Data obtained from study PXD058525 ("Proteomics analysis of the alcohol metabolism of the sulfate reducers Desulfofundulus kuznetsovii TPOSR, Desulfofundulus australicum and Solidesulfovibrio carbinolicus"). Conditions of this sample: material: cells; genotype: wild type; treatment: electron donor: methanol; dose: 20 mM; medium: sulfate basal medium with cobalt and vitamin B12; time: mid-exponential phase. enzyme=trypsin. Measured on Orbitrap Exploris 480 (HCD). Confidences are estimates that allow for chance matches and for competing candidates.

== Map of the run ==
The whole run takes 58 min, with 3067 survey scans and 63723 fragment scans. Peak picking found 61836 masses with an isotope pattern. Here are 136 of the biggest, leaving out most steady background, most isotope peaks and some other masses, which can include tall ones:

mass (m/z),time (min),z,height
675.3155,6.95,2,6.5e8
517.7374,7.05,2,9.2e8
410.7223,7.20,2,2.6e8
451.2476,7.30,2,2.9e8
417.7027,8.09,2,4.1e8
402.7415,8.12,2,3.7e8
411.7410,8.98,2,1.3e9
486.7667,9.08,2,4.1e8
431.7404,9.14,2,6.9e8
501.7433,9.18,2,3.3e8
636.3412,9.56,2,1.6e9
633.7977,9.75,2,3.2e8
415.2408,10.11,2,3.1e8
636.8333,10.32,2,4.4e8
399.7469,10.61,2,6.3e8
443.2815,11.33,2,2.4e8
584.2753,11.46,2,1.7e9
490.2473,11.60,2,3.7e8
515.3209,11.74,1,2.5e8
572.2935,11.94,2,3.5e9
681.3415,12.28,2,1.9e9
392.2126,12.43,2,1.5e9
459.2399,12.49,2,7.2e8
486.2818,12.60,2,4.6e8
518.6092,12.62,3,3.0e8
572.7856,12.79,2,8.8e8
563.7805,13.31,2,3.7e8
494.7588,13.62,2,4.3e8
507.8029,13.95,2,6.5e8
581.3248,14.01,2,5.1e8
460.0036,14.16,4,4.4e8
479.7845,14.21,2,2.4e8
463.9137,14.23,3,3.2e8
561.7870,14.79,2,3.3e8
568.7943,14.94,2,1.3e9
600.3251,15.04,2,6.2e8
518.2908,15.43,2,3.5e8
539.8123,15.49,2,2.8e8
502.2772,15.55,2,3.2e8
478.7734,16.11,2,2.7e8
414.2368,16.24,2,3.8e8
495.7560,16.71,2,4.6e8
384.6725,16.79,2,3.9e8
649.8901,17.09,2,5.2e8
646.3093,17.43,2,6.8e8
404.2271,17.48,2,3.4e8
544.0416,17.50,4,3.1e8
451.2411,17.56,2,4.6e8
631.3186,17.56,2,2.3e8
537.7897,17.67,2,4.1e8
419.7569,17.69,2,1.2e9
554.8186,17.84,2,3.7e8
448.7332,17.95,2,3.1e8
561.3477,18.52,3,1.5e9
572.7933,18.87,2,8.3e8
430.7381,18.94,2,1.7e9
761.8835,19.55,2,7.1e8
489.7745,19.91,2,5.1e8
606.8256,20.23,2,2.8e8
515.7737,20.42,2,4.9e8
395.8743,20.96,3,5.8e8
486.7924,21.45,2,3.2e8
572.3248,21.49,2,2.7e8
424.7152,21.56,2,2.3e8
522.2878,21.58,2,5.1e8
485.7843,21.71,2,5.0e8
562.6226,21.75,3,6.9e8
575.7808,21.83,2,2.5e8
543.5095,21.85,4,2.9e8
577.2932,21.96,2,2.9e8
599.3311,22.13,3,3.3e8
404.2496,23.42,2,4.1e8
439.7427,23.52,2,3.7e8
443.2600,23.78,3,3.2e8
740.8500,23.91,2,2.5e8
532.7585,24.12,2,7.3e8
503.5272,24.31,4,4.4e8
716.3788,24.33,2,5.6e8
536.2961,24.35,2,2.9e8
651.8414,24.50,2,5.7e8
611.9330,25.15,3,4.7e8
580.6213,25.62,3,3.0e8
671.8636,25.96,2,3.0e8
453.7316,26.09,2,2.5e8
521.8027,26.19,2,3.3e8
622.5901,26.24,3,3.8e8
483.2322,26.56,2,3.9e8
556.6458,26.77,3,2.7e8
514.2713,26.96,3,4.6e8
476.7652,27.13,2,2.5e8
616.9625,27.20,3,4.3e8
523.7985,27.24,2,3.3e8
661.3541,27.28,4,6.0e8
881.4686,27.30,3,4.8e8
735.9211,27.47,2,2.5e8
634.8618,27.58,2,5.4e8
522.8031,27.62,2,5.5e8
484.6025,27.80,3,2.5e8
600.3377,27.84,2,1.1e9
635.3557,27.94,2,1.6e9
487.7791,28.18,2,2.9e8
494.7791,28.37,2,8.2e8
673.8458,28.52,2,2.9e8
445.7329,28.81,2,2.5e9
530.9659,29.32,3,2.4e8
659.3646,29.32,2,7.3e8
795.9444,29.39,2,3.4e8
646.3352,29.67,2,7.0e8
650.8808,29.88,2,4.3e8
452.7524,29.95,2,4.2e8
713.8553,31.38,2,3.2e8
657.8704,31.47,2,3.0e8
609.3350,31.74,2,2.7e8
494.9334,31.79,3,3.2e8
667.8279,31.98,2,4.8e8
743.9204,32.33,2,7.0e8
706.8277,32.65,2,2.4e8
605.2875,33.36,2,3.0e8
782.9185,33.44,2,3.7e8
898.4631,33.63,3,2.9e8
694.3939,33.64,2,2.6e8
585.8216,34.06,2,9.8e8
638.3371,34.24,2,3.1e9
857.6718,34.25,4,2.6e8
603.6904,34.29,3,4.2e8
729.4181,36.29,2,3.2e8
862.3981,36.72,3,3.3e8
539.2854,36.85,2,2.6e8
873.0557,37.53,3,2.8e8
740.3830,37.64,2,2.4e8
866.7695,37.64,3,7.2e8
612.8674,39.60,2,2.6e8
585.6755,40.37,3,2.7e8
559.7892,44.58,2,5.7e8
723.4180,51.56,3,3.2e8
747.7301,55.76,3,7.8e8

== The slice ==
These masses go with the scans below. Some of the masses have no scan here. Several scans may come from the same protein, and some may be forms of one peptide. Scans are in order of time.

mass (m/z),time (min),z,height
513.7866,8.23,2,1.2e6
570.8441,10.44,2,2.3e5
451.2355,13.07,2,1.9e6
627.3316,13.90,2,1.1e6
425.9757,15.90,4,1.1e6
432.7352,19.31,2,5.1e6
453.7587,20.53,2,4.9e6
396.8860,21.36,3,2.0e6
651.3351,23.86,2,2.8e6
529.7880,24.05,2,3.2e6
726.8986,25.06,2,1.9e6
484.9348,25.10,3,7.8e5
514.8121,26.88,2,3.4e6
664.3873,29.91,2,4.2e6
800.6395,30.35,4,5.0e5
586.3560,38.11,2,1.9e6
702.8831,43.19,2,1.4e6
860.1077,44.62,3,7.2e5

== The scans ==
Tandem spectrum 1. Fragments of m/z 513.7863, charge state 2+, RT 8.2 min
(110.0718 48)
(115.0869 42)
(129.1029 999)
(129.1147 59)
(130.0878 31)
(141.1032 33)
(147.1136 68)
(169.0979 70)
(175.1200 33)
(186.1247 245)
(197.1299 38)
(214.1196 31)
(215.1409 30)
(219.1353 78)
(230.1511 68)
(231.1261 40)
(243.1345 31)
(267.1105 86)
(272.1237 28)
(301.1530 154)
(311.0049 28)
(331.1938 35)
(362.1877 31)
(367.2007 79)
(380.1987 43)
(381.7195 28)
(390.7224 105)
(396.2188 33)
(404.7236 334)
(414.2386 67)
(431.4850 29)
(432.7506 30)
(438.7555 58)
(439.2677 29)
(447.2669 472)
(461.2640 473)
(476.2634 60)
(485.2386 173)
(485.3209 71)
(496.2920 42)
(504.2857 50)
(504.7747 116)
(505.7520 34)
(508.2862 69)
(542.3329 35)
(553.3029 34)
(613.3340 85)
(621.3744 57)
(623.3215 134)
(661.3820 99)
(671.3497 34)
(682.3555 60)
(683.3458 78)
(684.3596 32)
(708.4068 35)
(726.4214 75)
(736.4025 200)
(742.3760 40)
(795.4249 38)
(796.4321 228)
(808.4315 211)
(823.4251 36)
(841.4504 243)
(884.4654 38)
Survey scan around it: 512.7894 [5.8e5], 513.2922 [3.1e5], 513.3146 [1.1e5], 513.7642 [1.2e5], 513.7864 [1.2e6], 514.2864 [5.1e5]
Peptide call: unassigned

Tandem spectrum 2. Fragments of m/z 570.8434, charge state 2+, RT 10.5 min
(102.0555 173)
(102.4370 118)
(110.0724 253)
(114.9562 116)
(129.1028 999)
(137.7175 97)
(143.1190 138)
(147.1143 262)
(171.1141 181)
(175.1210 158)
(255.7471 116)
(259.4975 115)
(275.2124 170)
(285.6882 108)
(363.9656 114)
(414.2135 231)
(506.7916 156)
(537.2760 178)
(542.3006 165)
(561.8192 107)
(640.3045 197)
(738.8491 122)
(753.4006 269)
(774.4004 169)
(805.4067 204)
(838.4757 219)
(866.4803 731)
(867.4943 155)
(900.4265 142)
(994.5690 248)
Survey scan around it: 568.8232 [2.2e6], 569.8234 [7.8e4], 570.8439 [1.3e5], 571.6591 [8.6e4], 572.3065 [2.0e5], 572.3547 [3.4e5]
Peptide call: AARDPELLKK (fairly high)
Assignments: immonium E at 102.0555, y1-H2O at 129.1028, y1 at 147.1143, y2 at 275.2124, b4 at 414.2135, b6 at 640.3045, b7 at 753.4006, b8 at 866.4803, b9 at 994.5690

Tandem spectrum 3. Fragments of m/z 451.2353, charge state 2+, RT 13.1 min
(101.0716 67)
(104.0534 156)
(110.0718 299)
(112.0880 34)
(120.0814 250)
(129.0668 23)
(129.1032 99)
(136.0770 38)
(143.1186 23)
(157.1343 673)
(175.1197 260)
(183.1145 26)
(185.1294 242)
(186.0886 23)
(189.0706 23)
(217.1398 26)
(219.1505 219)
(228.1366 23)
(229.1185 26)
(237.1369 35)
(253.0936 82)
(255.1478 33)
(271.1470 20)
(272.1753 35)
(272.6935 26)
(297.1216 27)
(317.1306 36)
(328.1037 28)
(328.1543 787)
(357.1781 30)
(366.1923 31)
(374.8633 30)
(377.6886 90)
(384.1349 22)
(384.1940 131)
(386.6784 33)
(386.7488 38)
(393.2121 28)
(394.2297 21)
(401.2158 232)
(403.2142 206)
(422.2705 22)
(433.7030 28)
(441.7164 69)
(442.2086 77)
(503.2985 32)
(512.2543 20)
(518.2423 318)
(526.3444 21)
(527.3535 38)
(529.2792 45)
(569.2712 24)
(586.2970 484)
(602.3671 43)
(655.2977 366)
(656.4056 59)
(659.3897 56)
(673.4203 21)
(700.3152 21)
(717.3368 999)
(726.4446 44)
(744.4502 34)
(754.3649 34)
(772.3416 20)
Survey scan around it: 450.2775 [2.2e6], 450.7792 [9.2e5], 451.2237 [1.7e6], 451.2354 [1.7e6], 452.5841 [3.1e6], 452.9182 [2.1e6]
Peptide call: AIMGQPER (high)
Assignments: immonium Q at 101.0716, immonium M at 104.0534, immonium R-NH3 at 112.0880, a2 at 157.1343, y1 at 175.1197, b2 at 185.1294, internal GQ at 186.0886, internal MG at 189.0706, internal MGQ at 317.1306, y3-NH3 at 384.1940, y3 at 401.2158, y4 at 529.2792, y5-NH3 at 569.2712, y5 at 586.2970, y6-NH3 at 700.3152, y6 at 717.3368
Likely interfering peptide: FVHDMPR, 2+, precursor 451.22. Ions: y2 at 272.1753, y3 at 403.2142, y4 at 518.2423, y5 at 655.2977, y6 at 754.3649

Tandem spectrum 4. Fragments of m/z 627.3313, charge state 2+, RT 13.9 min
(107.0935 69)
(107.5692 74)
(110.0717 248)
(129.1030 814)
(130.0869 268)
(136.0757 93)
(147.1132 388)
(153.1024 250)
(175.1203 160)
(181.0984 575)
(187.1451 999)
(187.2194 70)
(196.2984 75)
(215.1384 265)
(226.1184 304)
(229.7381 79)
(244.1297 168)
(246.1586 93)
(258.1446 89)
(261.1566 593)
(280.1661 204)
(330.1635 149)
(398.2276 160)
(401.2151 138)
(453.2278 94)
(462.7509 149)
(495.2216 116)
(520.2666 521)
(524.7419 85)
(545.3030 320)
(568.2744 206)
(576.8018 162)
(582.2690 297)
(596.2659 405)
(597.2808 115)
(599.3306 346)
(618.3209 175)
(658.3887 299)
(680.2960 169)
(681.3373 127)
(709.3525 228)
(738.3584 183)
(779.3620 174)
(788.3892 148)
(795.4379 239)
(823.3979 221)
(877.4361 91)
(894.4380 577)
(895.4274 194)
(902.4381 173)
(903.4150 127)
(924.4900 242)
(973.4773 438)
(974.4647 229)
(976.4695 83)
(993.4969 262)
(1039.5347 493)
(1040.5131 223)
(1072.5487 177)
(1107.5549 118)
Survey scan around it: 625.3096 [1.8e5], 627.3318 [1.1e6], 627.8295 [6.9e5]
Peptide call: TLDEHINAVNK (high)
Assignments: immonium H at 110.0717, y1-H2O at 129.1030, y1-NH3 at 130.0869, y1 at 147.1132, a2 at 187.1451, b2 at 215.1384, y2-NH3 at 244.1297, y2 at 261.1566, b3 at 330.1635, y7²⁺ at 398.2276, y8²⁺ at 462.7509, internal LDEH at 495.2216, y9²⁺ at 520.2666, y5 at 545.3030, a5 at 568.2744, y10²⁺ at 576.8018, b5 at 596.2659, precursor-H2O²⁺ at 618.3209, y6 at 658.3887, b6 at 709.3525, y7 at 795.4379, b7 at 823.3979, b8 at 894.4380, y8 at 924.4900, b9-NH3 at 976.4695, b9 at 993.4969, y9 at 1039.5347, b10 at 1107.5549

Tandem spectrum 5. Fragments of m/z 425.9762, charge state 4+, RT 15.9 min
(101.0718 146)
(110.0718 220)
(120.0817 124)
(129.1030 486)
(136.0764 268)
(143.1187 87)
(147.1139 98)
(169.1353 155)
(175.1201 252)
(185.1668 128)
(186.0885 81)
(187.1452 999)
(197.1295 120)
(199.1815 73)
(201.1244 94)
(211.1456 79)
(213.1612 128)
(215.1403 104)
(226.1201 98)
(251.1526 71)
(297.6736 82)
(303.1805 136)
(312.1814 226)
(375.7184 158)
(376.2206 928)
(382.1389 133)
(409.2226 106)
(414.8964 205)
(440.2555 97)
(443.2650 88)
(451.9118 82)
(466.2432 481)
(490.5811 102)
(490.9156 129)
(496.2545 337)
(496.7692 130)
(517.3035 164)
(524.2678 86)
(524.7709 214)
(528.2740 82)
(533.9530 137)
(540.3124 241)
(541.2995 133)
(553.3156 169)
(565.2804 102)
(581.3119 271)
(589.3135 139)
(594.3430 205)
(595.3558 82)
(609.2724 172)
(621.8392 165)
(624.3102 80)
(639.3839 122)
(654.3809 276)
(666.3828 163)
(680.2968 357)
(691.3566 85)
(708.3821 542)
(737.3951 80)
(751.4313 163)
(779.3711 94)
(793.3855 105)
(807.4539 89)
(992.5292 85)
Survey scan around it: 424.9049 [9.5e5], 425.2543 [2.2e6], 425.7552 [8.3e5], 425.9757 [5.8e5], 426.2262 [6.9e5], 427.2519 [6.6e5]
Compared with scan 4, this peptide measures about 447.23 Da heavier. The peaks in common include that scan's b2. Moved by the same mass, divided by the ion's charge: that scan's y1 to 594.3430 (y4 here), y2 to 708.3821 (y5 here), y5 to 992.5292 (y8 here), y7²⁺ to 621.8392 (y10²⁺ here).
Peptide call: TLDEHINAVNKYQR (high)
Assignments: immonium Q at 101.0718, immonium H at 110.0718, immonium Y at 136.0764, y1 at 175.1201, internal NA at 186.0885, a2 at 187.1452, b2-H2O at 197.1295, b2 at 215.1403, internal HI at 251.1526, y4²⁺ at 297.6736, y2 at 303.1805, internal DEH at 382.1389, y10³⁺ at 414.8964, y3 at 466.2432, y12³⁺ at 496.2545, y8²⁺ at 496.7692, y13³⁺ at 533.9530, y9²⁺ at 553.3156, y4 at 594.3430, y10²⁺ at 621.8392, y5-NH3 at 691.3566, y5 at 708.3821, y6 at 807.4539, y8 at 992.5292

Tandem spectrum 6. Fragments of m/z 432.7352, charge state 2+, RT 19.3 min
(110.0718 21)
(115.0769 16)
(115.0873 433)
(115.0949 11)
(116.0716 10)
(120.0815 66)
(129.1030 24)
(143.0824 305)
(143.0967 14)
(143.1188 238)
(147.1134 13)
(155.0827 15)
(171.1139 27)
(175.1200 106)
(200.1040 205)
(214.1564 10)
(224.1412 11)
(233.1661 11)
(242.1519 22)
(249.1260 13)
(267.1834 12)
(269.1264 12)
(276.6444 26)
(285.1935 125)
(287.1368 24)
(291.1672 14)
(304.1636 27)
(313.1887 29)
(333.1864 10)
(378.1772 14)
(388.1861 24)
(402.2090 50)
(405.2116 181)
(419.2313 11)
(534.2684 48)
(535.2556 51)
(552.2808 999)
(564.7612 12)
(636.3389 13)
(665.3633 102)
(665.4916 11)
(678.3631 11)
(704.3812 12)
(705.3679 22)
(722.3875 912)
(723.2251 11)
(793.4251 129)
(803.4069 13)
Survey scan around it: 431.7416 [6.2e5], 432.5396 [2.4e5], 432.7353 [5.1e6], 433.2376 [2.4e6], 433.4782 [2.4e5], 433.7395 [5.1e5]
Peptide call: AAGIFTER (high)
Assignments: a2 at 115.0873, immonium F at 120.0815, b2 at 143.0824, internal GI-CO at 143.1188, internal GI at 171.1139, y1 at 175.1200, b3 at 200.1040, internal AGI at 242.1519, internal FT at 249.1260, y4²⁺ at 276.6444, a4 at 285.1935, y2-NH3 at 287.1368, y2 at 304.1636, b4 at 313.1887, y5²⁺ at 333.1864, y3-NH3 at 388.1861, y3 at 405.2116, internal GIFT at 419.2313, y4-H2O at 534.2684, y4-NH3 at 535.2556, y4 at 552.2808, y5 at 665.3633, y6-H2O at 704.3812, y6-NH3 at 705.3679, y6 at 722.3875, y7 at 793.4251

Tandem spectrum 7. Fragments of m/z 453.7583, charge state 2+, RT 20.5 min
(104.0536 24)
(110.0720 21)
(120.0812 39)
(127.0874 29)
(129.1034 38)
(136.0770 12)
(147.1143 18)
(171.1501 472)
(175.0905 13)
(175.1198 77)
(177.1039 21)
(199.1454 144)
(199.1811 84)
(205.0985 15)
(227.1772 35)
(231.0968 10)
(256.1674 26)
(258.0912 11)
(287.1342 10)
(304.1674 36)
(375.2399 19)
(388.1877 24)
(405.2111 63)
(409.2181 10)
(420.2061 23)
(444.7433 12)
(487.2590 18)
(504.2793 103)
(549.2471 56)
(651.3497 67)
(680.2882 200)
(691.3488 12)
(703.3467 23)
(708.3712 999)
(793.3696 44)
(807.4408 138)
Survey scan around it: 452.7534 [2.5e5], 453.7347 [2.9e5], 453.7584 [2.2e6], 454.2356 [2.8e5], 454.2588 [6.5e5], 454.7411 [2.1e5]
Peptide call: VVGFVTER (high)
Assignments: immonium F at 120.0812, a2 at 171.1501, y1 at 175.1198, internal GF-CO at 177.1039, b2 at 199.1454, internal GF at 205.0985, internal TE at 231.0968, b3 at 256.1674, y2-NH3 at 287.1342, internal VGF at 304.1674, y3-NH3 at 388.1877, y3 at 405.2111, y4-NH3 at 487.2590, y4 at 504.2793, y5 at 651.3497, y6-NH3 at 691.3488, y6 at 708.3712, y7 at 807.4408

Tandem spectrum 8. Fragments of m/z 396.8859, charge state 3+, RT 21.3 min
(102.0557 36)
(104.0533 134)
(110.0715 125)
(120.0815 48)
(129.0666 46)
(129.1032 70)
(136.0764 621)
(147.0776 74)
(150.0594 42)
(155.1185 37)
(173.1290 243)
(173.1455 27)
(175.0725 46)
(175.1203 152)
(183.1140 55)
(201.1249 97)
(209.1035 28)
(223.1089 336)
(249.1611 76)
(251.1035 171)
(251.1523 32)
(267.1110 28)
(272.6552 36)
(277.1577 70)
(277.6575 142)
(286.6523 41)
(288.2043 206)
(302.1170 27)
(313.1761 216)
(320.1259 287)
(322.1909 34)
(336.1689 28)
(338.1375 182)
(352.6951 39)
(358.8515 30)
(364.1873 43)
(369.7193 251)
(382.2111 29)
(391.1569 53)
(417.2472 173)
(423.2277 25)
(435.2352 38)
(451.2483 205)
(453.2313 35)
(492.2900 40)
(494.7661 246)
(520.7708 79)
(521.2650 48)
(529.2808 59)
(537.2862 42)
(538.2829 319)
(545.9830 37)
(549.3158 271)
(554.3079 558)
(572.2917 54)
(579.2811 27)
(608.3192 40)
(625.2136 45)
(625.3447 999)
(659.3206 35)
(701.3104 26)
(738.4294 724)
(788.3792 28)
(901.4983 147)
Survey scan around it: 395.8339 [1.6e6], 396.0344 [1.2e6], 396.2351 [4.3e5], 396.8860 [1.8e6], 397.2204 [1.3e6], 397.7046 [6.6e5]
Peptide call: LSSYLAHELR (high)
Assignments: immonium E at 102.0557, immonium H at 110.0715, immonium Y at 136.0764, internal SS-CO at 147.0776, a2 at 173.1290, internal SS at 175.0725, y1 at 175.1203, b2-H2O at 183.1140, b2 at 201.1249, internal AH at 209.1035, internal SY-CO at 223.1089, internal YL-CO at 249.1611, internal SY at 251.1035, internal HE at 267.1110, internal YL at 277.1577, y4²⁺ at 277.6575, y2 at 288.2043, y5²⁺ at 313.1761, internal SSY-H2O at 320.1259, internal LAH at 322.1909, internal SSY at 338.1375, internal SYL at 364.1873, y6²⁺ at 369.7193, y3 at 417.2472, y7²⁺ at 451.2483, y8²⁺ at 494.7661, y9-H2O²⁺ at 529.2808, y4-NH3 at 537.2862, y9²⁺ at 538.2829, y4 at 554.3079, y5-NH3 at 608.3192, y5 at 625.3447, y6 at 738.4294, y7 at 901.4983

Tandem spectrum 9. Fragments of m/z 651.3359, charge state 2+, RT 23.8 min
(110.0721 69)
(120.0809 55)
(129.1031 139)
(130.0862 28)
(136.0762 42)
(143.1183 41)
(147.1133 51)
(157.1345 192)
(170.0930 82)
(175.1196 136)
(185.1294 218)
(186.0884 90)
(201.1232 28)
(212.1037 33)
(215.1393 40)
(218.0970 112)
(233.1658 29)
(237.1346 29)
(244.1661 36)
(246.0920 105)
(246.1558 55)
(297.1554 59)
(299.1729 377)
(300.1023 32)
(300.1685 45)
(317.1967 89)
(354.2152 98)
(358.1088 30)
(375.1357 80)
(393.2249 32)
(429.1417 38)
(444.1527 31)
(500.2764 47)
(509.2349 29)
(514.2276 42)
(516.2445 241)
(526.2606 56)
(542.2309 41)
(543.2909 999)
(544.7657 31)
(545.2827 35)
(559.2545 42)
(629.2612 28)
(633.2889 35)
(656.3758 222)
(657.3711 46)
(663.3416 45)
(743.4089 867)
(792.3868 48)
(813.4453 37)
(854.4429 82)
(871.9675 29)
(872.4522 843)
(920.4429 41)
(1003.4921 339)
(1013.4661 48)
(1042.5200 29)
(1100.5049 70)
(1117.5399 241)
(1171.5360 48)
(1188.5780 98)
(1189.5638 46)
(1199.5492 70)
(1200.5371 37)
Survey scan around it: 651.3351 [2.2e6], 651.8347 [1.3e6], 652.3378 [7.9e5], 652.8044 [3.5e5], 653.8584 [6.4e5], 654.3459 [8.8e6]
Peptide call: LANMESLPEAAR (high)
Assignments: a2 at 157.1345, y1 at 175.1196, b2 at 185.1294, internal AN at 186.0884, internal SL at 201.1232, internal NM-CO at 218.0970, internal NM at 246.0920, y2 at 246.1558, b3 at 299.1729, y3-NH3 at 300.1685, y3 at 317.1967, internal NME at 375.1357, y5-NH3 at 526.2606, b5-NH3 at 542.2309, y5 at 543.2909, b5 at 559.2545, b6-NH3 at 629.2612, y6 at 656.3758, y7 at 743.4089, y8-H2O at 854.4429, y8 at 872.4522, y9 at 1003.4921, y10-NH3 at 1100.5049, y10 at 1117.5399, y11 at 1188.5780

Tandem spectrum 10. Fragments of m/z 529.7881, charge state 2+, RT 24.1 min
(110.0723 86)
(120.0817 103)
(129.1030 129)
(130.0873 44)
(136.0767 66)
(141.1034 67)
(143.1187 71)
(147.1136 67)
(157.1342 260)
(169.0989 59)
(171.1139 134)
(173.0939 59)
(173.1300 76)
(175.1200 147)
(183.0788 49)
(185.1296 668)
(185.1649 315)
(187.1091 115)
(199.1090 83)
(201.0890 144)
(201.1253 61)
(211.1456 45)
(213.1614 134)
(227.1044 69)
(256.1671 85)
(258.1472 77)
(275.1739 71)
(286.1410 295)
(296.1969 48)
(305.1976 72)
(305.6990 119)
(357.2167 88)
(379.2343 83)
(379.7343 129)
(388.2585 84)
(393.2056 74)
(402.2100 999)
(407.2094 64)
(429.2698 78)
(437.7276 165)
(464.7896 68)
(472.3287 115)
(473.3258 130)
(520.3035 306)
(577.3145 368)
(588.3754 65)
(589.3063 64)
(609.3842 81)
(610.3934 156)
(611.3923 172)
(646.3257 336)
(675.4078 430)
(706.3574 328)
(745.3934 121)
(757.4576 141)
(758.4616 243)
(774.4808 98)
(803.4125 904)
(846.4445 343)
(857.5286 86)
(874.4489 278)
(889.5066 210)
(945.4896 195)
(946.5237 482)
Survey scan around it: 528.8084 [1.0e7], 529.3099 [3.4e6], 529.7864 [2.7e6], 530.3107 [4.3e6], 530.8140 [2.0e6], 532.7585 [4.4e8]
Peptide call: LAAPEGLTMR (high)
Assignments: internal AP-CO at 141.1034, internal GL-CO at 143.1187, a2 at 157.1342, internal AP at 169.0989, internal GL at 171.1139, y1 at 175.1200, b2 at 185.1296, internal PE-CO at 199.1090, internal PE at 227.1044, b3 at 256.1671, y7-H2O²⁺ at 393.2056, y7²⁺ at 402.2100, y3 at 407.2094, y8²⁺ at 437.7276, y5 at 577.3145, y6 at 706.3574, y7 at 803.4125, y8 at 874.4489, y9 at 945.4896
Likely interfering peptide: LVTVGPDMVK, 2+, precursor 529.80. Ions: y1 at 147.1136, b2 at 213.1614, y5 at 589.3063, y6 at 646.3257, y7 at 745.3934, y8 at 846.4445

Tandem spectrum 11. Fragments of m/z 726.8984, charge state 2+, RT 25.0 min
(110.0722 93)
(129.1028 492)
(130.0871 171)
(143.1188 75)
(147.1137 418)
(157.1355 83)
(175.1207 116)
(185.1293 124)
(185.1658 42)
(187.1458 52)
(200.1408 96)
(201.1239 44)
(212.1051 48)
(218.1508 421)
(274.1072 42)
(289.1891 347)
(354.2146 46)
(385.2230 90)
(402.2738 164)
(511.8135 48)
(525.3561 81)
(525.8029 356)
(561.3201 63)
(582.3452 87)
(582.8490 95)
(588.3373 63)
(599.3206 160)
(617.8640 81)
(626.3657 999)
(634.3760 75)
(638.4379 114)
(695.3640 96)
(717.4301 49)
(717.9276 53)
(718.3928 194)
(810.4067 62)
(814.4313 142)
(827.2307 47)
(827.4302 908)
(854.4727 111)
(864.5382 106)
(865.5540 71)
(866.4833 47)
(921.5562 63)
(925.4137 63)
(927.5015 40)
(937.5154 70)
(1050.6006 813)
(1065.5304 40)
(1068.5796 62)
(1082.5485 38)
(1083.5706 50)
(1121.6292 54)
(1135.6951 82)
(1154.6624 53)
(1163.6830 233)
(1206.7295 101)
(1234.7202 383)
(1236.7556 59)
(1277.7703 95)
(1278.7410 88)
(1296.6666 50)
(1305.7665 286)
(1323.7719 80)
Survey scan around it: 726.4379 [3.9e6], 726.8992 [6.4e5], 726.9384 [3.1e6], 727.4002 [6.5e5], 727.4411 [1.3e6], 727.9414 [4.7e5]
Peptide call: RLDVDLDPASPVR (high)
Assignments: y1 at 175.1207, y3-NH3 at 354.2146, b3 at 385.2230, b5 at 599.3206, y6 at 626.3657, b6-NH3 at 695.3640, precursor-NH3²⁺ at 718.3928, b7-NH3 at 810.4067, b7 at 827.4302, y8 at 854.4727, b10-NH3 at 1065.5304, y10 at 1068.5796, b10 at 1082.5485, y12 at 1296.6666
Likely interfering peptide: LAIARLPEGEIAAK, 2+, precursor 726.44. Ions: y1 at 147.1137, b2 at 185.1293, y2 at 218.1508, y3 at 289.1891, y4 at 402.2738, b5 at 525.3561, y6 at 588.3373, b6 at 638.4379, y8 at 814.4313, b8 at 864.5382, b9 at 921.5562, b10 at 1050.6006, y11 at 1154.6624, b11 at 1163.6830, b12 at 1234.7202, b13 at 1305.7665

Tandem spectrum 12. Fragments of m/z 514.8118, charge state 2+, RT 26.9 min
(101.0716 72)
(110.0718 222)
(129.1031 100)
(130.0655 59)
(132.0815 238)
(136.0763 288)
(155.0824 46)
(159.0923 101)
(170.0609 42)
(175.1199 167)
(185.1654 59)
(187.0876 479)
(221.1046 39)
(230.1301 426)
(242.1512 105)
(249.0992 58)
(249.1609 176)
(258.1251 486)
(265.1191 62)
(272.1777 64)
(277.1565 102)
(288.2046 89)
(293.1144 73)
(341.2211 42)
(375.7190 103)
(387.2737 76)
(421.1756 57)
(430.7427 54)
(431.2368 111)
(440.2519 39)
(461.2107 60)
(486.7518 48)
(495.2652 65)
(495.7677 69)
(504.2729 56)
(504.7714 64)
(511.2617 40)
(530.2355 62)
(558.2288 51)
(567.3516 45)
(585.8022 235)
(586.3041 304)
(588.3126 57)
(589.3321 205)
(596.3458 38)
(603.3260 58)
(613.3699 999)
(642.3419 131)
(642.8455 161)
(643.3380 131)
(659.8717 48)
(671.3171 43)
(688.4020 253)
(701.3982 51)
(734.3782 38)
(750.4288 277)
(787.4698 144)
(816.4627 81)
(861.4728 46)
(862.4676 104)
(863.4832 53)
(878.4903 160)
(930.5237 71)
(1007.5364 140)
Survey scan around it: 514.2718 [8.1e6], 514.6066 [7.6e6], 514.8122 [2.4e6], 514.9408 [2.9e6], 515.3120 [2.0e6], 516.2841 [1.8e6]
Peptide call: AGIVVAELTR (fairly high)
Assignments: a2 at 101.0716, y1 at 175.1199, b3 at 242.1512, b4 at 341.2211, y5 at 589.3321, y6 at 688.4020, y7 at 787.4698
Likely interfering peptide: AWIYEQHPELVR, 3+, precursor 514.27. Ions: b2 at 258.1251, y3 at 387.2737, y5 at 613.3699, y6 at 750.4288, y7 at 878.4903, y8 at 1007.5364

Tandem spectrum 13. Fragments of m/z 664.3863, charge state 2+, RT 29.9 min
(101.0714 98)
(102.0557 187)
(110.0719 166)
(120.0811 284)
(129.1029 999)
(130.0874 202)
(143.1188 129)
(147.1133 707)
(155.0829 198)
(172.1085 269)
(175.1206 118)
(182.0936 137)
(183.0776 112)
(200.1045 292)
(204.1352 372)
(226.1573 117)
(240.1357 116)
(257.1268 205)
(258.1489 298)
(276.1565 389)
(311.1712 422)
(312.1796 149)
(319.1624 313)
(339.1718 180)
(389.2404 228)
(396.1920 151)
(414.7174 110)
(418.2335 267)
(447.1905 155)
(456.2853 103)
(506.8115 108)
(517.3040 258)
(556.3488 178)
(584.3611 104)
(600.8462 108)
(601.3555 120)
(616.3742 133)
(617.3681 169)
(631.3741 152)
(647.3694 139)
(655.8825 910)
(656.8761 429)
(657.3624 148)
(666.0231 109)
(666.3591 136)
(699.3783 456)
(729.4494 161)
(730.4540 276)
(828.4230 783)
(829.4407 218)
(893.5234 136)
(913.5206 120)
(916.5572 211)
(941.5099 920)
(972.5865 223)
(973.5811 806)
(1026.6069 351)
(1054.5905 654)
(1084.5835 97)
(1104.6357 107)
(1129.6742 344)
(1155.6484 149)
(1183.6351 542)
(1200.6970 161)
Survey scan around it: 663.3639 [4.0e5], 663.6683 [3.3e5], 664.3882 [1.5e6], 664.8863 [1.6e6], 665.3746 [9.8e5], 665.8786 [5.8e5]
Peptide call: QAGVGSVLVVVDGK (high)
Assignments: a1 at 101.0714, y1-H2O at 129.1029, y1-NH3 at 130.0874, y1 at 147.1133, a2 at 172.1085, b2-H2O at 182.0936, b2-NH3 at 183.0776, b2 at 200.1045, y2 at 204.1352, b3 at 257.1268, y3 at 319.1624, b4-NH3 at 339.1718, b5-NH3 at 396.1920, y4 at 418.2335, y5 at 517.3040, y6 at 616.3742, precursor-NH3²⁺ at 655.8825, y7 at 729.4494, b10-NH3 at 893.5234, y10 at 972.5865

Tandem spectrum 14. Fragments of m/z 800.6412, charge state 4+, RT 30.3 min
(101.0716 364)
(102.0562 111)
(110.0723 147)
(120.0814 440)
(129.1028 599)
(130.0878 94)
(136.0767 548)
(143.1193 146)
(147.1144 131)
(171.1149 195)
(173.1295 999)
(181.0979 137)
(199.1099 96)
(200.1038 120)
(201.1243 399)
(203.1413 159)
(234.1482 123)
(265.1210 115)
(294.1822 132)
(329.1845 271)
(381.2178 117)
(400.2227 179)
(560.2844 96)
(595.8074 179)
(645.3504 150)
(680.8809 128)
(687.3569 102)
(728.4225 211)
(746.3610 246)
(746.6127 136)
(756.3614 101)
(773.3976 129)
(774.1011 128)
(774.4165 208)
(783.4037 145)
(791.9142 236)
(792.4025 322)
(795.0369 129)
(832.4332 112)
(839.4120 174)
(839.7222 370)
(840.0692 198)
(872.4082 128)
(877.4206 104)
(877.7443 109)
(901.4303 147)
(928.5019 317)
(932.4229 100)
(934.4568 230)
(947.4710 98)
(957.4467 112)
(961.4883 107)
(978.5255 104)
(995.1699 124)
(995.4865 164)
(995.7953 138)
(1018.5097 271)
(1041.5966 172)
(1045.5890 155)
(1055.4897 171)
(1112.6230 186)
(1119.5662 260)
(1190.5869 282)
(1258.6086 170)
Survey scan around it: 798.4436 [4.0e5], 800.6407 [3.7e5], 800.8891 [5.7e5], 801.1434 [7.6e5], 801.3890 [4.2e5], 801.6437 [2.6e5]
Peptide call: SLQAVANPENHEFYYFVATGEGEHKFSK (fairly high)
Assignments: immonium Q at 101.0716, immonium E at 102.0562, immonium H at 110.0723, immonium F at 120.0814, y1-H2O at 129.1028, y1-NH3 at 130.0878, immonium Y at 136.0767, y1 at 147.1144, a2 at 173.1295, b2 at 201.1243, y2 at 234.1482, b3 at 329.1845, y3 at 381.2178, b4 at 400.2227, y10²⁺ at 560.2844, y11²⁺ at 595.8074, y7 at 832.4332, y21³⁺ at 839.4120, y22³⁺ at 877.4206, y8 at 961.4883, y9 at 1018.5097, y10 at 1119.5662, y11 at 1190.5869, y21²⁺ at 1258.6086

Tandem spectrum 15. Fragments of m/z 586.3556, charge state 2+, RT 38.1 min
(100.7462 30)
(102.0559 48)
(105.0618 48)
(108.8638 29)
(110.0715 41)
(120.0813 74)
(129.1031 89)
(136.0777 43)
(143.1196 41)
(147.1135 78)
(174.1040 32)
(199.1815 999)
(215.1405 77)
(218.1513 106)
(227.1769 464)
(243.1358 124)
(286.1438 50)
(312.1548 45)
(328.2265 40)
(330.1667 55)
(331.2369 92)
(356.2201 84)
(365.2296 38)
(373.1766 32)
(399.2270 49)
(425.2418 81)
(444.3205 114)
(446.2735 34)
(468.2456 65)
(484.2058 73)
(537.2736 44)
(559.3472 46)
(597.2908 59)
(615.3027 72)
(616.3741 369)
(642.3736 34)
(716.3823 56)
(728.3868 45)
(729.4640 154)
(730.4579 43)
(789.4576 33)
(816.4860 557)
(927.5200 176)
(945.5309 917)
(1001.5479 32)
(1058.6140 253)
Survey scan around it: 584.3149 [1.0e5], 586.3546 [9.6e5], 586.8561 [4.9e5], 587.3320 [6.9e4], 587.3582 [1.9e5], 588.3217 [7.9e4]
Peptide call: ILESLGDLLAK (high)
Assignments: immonium E at 102.0559, y1-H2O at 129.1031, y1 at 147.1135, a2 at 199.1815, internal LE-CO at 215.1405, y2 at 218.1513, b2 at 227.1769, internal LE at 243.1358, internal LGD at 286.1438, internal LES-H2O at 312.1548, a3 at 328.2265, internal LES at 330.1667, y3 at 331.2369, b3 at 356.2201, y7²⁺ at 365.2296, internal SLGD at 373.1766, internal LGDL at 399.2270, b4-H2O at 425.2418, y4 at 444.3205, y5 at 559.3472, y6 at 616.3741, b7 at 728.3868, y8 at 816.4860, y9-H2O at 927.5200, y9 at 945.5309, y10 at 1058.6140

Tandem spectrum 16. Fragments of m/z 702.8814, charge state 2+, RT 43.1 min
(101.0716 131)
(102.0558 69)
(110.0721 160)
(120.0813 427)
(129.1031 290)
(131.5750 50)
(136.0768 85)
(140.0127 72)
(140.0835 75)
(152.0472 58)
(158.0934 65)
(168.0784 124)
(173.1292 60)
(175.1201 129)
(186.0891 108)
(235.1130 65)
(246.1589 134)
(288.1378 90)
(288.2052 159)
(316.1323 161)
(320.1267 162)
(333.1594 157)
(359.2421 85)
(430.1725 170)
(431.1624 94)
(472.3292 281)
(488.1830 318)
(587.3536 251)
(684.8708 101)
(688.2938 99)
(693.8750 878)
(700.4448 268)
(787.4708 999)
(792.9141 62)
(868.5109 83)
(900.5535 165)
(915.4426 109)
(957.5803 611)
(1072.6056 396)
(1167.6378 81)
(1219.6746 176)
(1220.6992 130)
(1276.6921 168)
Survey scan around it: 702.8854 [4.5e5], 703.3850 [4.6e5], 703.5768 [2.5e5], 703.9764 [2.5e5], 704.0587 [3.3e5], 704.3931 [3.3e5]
Peptide call: QGFDGLSLDLLAR (high)
Assignments: a1 at 101.0716, immonium F at 120.0813, a2 at 158.0934, b2-H2O at 168.0784, y1 at 175.1201, b2 at 186.0891, y2 at 246.1589, b3-NH3 at 316.1323, internal GFD at 320.1267, b3 at 333.1594, y3 at 359.2421, b4-H2O at 430.1725, b4-NH3 at 431.1624, y4 at 472.3292, b5-NH3 at 488.1830, y5 at 587.3536, b7-NH3 at 688.2938, precursor-H2O²⁺ at 693.8750, y6 at 700.4448, y7 at 787.4708, y8 at 900.5535, b9-H2O at 915.4426, y9 at 957.5803, y10 at 1072.6056, y11 at 1219.6746, y12 at 1276.6921

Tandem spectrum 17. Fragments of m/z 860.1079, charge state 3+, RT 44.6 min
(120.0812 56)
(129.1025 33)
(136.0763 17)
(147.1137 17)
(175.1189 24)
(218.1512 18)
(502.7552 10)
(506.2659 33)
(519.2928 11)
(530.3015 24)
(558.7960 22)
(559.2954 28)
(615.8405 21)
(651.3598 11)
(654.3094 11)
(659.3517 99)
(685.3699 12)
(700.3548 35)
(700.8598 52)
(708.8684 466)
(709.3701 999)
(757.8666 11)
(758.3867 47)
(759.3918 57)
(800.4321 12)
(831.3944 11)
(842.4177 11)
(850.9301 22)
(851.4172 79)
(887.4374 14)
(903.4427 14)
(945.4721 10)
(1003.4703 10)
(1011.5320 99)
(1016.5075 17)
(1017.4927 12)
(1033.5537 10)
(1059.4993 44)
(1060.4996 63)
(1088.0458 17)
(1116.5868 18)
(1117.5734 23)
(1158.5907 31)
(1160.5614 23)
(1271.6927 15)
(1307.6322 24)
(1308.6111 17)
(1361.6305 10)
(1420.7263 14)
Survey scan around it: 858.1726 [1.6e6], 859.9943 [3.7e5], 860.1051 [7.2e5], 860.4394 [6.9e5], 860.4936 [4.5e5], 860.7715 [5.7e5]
Peptide call: KYNIPAESAEGFLFPNTYLFTR (fairly high)
Assignments: immonium F at 120.0812, immonium Y at 136.0763, y1 at 175.1189, y8²⁺ at 506.2659, b4 at 519.2928, b12²⁺ at 654.3094, y11-H2O²⁺ at 700.8598, y6 at 800.4321, b8 at 903.4427, y8 at 1011.5320, y9 at 1158.5907, b11 at 1160.5614, y10 at 1271.6927, b12 at 1307.6322, b13 at 1420.7263

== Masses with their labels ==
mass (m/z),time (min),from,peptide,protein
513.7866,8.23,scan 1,unassigned,-
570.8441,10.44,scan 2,AARDPELLKK,mltG
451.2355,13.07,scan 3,AIMGQPER,CBS domain-containing protein (A0A4P6HPW5)
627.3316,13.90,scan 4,TLDEHINAVNK,mltG
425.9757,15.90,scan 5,TLDEHINAVNKYQR,mltG
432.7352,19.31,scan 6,AAGIFTER,CBS domain-containing protein (A0A4P6HPW5)
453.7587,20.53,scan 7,VVGFVTER,CBS domain-containing protein (A0A4P6HPW5)
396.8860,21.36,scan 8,LSSYLAHELR,histidine kinase (A0A4P6I3C4)
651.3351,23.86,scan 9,LANMESLPEAAR,histidine kinase (A0A4P6I3C4)
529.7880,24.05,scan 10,LAAPEGLTMR,mltG
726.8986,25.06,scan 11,RLDVDLDPASPVR,CBS domain-containing protein (A0A4P6HPW5)
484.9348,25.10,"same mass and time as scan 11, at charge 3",RLDVDLDPASPVR,CBS domain-containing protein (A0A4P6HPW5)
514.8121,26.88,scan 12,AGIVVAELTR,histidine kinase (A0A4P6I3C4)
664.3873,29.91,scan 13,QAGVGSVLVVVDGK,CBS domain-containing protein (A0A4P6HPW5)
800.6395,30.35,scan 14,SLQAVANPENHEFYYFVATGEGEHKFSK,mltG
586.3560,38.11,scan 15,ILESLGDLLAK,TetR/AcrR family transcriptional regulator (A0A4P6HLQ0)
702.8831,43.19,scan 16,QGFDGLSLDLLAR,TetR/AcrR family transcriptional regulator (A0A4P6HLQ0)
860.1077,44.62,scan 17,KYNIPAESAEGFLFPNTYLFTR,mltG

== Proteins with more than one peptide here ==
- Scans 2, 4, 5, 10, 14 and 17: 6 peptides of Endolytic murein transglycosylase (mltG, A0A4V0YQL3, Solidesulfovibrio carbinolicus). These scans cover residues 111-120, 140-170 and 292-333 of its 345 residues.
- Scans 3, 6, 7, 11 and 13: 5 peptides of CBS domain-containing protein (C3Y92_19730, A0A4P6HPW5, Solidesulfovibrio carbinolicus). These scans cover residues 45-52, 57-69, 160-181 and 186-193 of its 256 residues.
- Scans 8, 9 and 12: 3 peptides of histidine kinase (C3Y92_14565, A0A4P6I3C4, Solidesulfovibrio carbinolicus). These scans cover residues 286-295, 308-319 and 322-331 of its 516 residues.
- Scans 15 and 16: 2 peptides of TetR/AcrR family transcriptional regulator (C3Y92_12175, A0A4P6HLQ0, Solidesulfovibrio carbinolicus). These scans cover residues 19-42 of its 212 residues.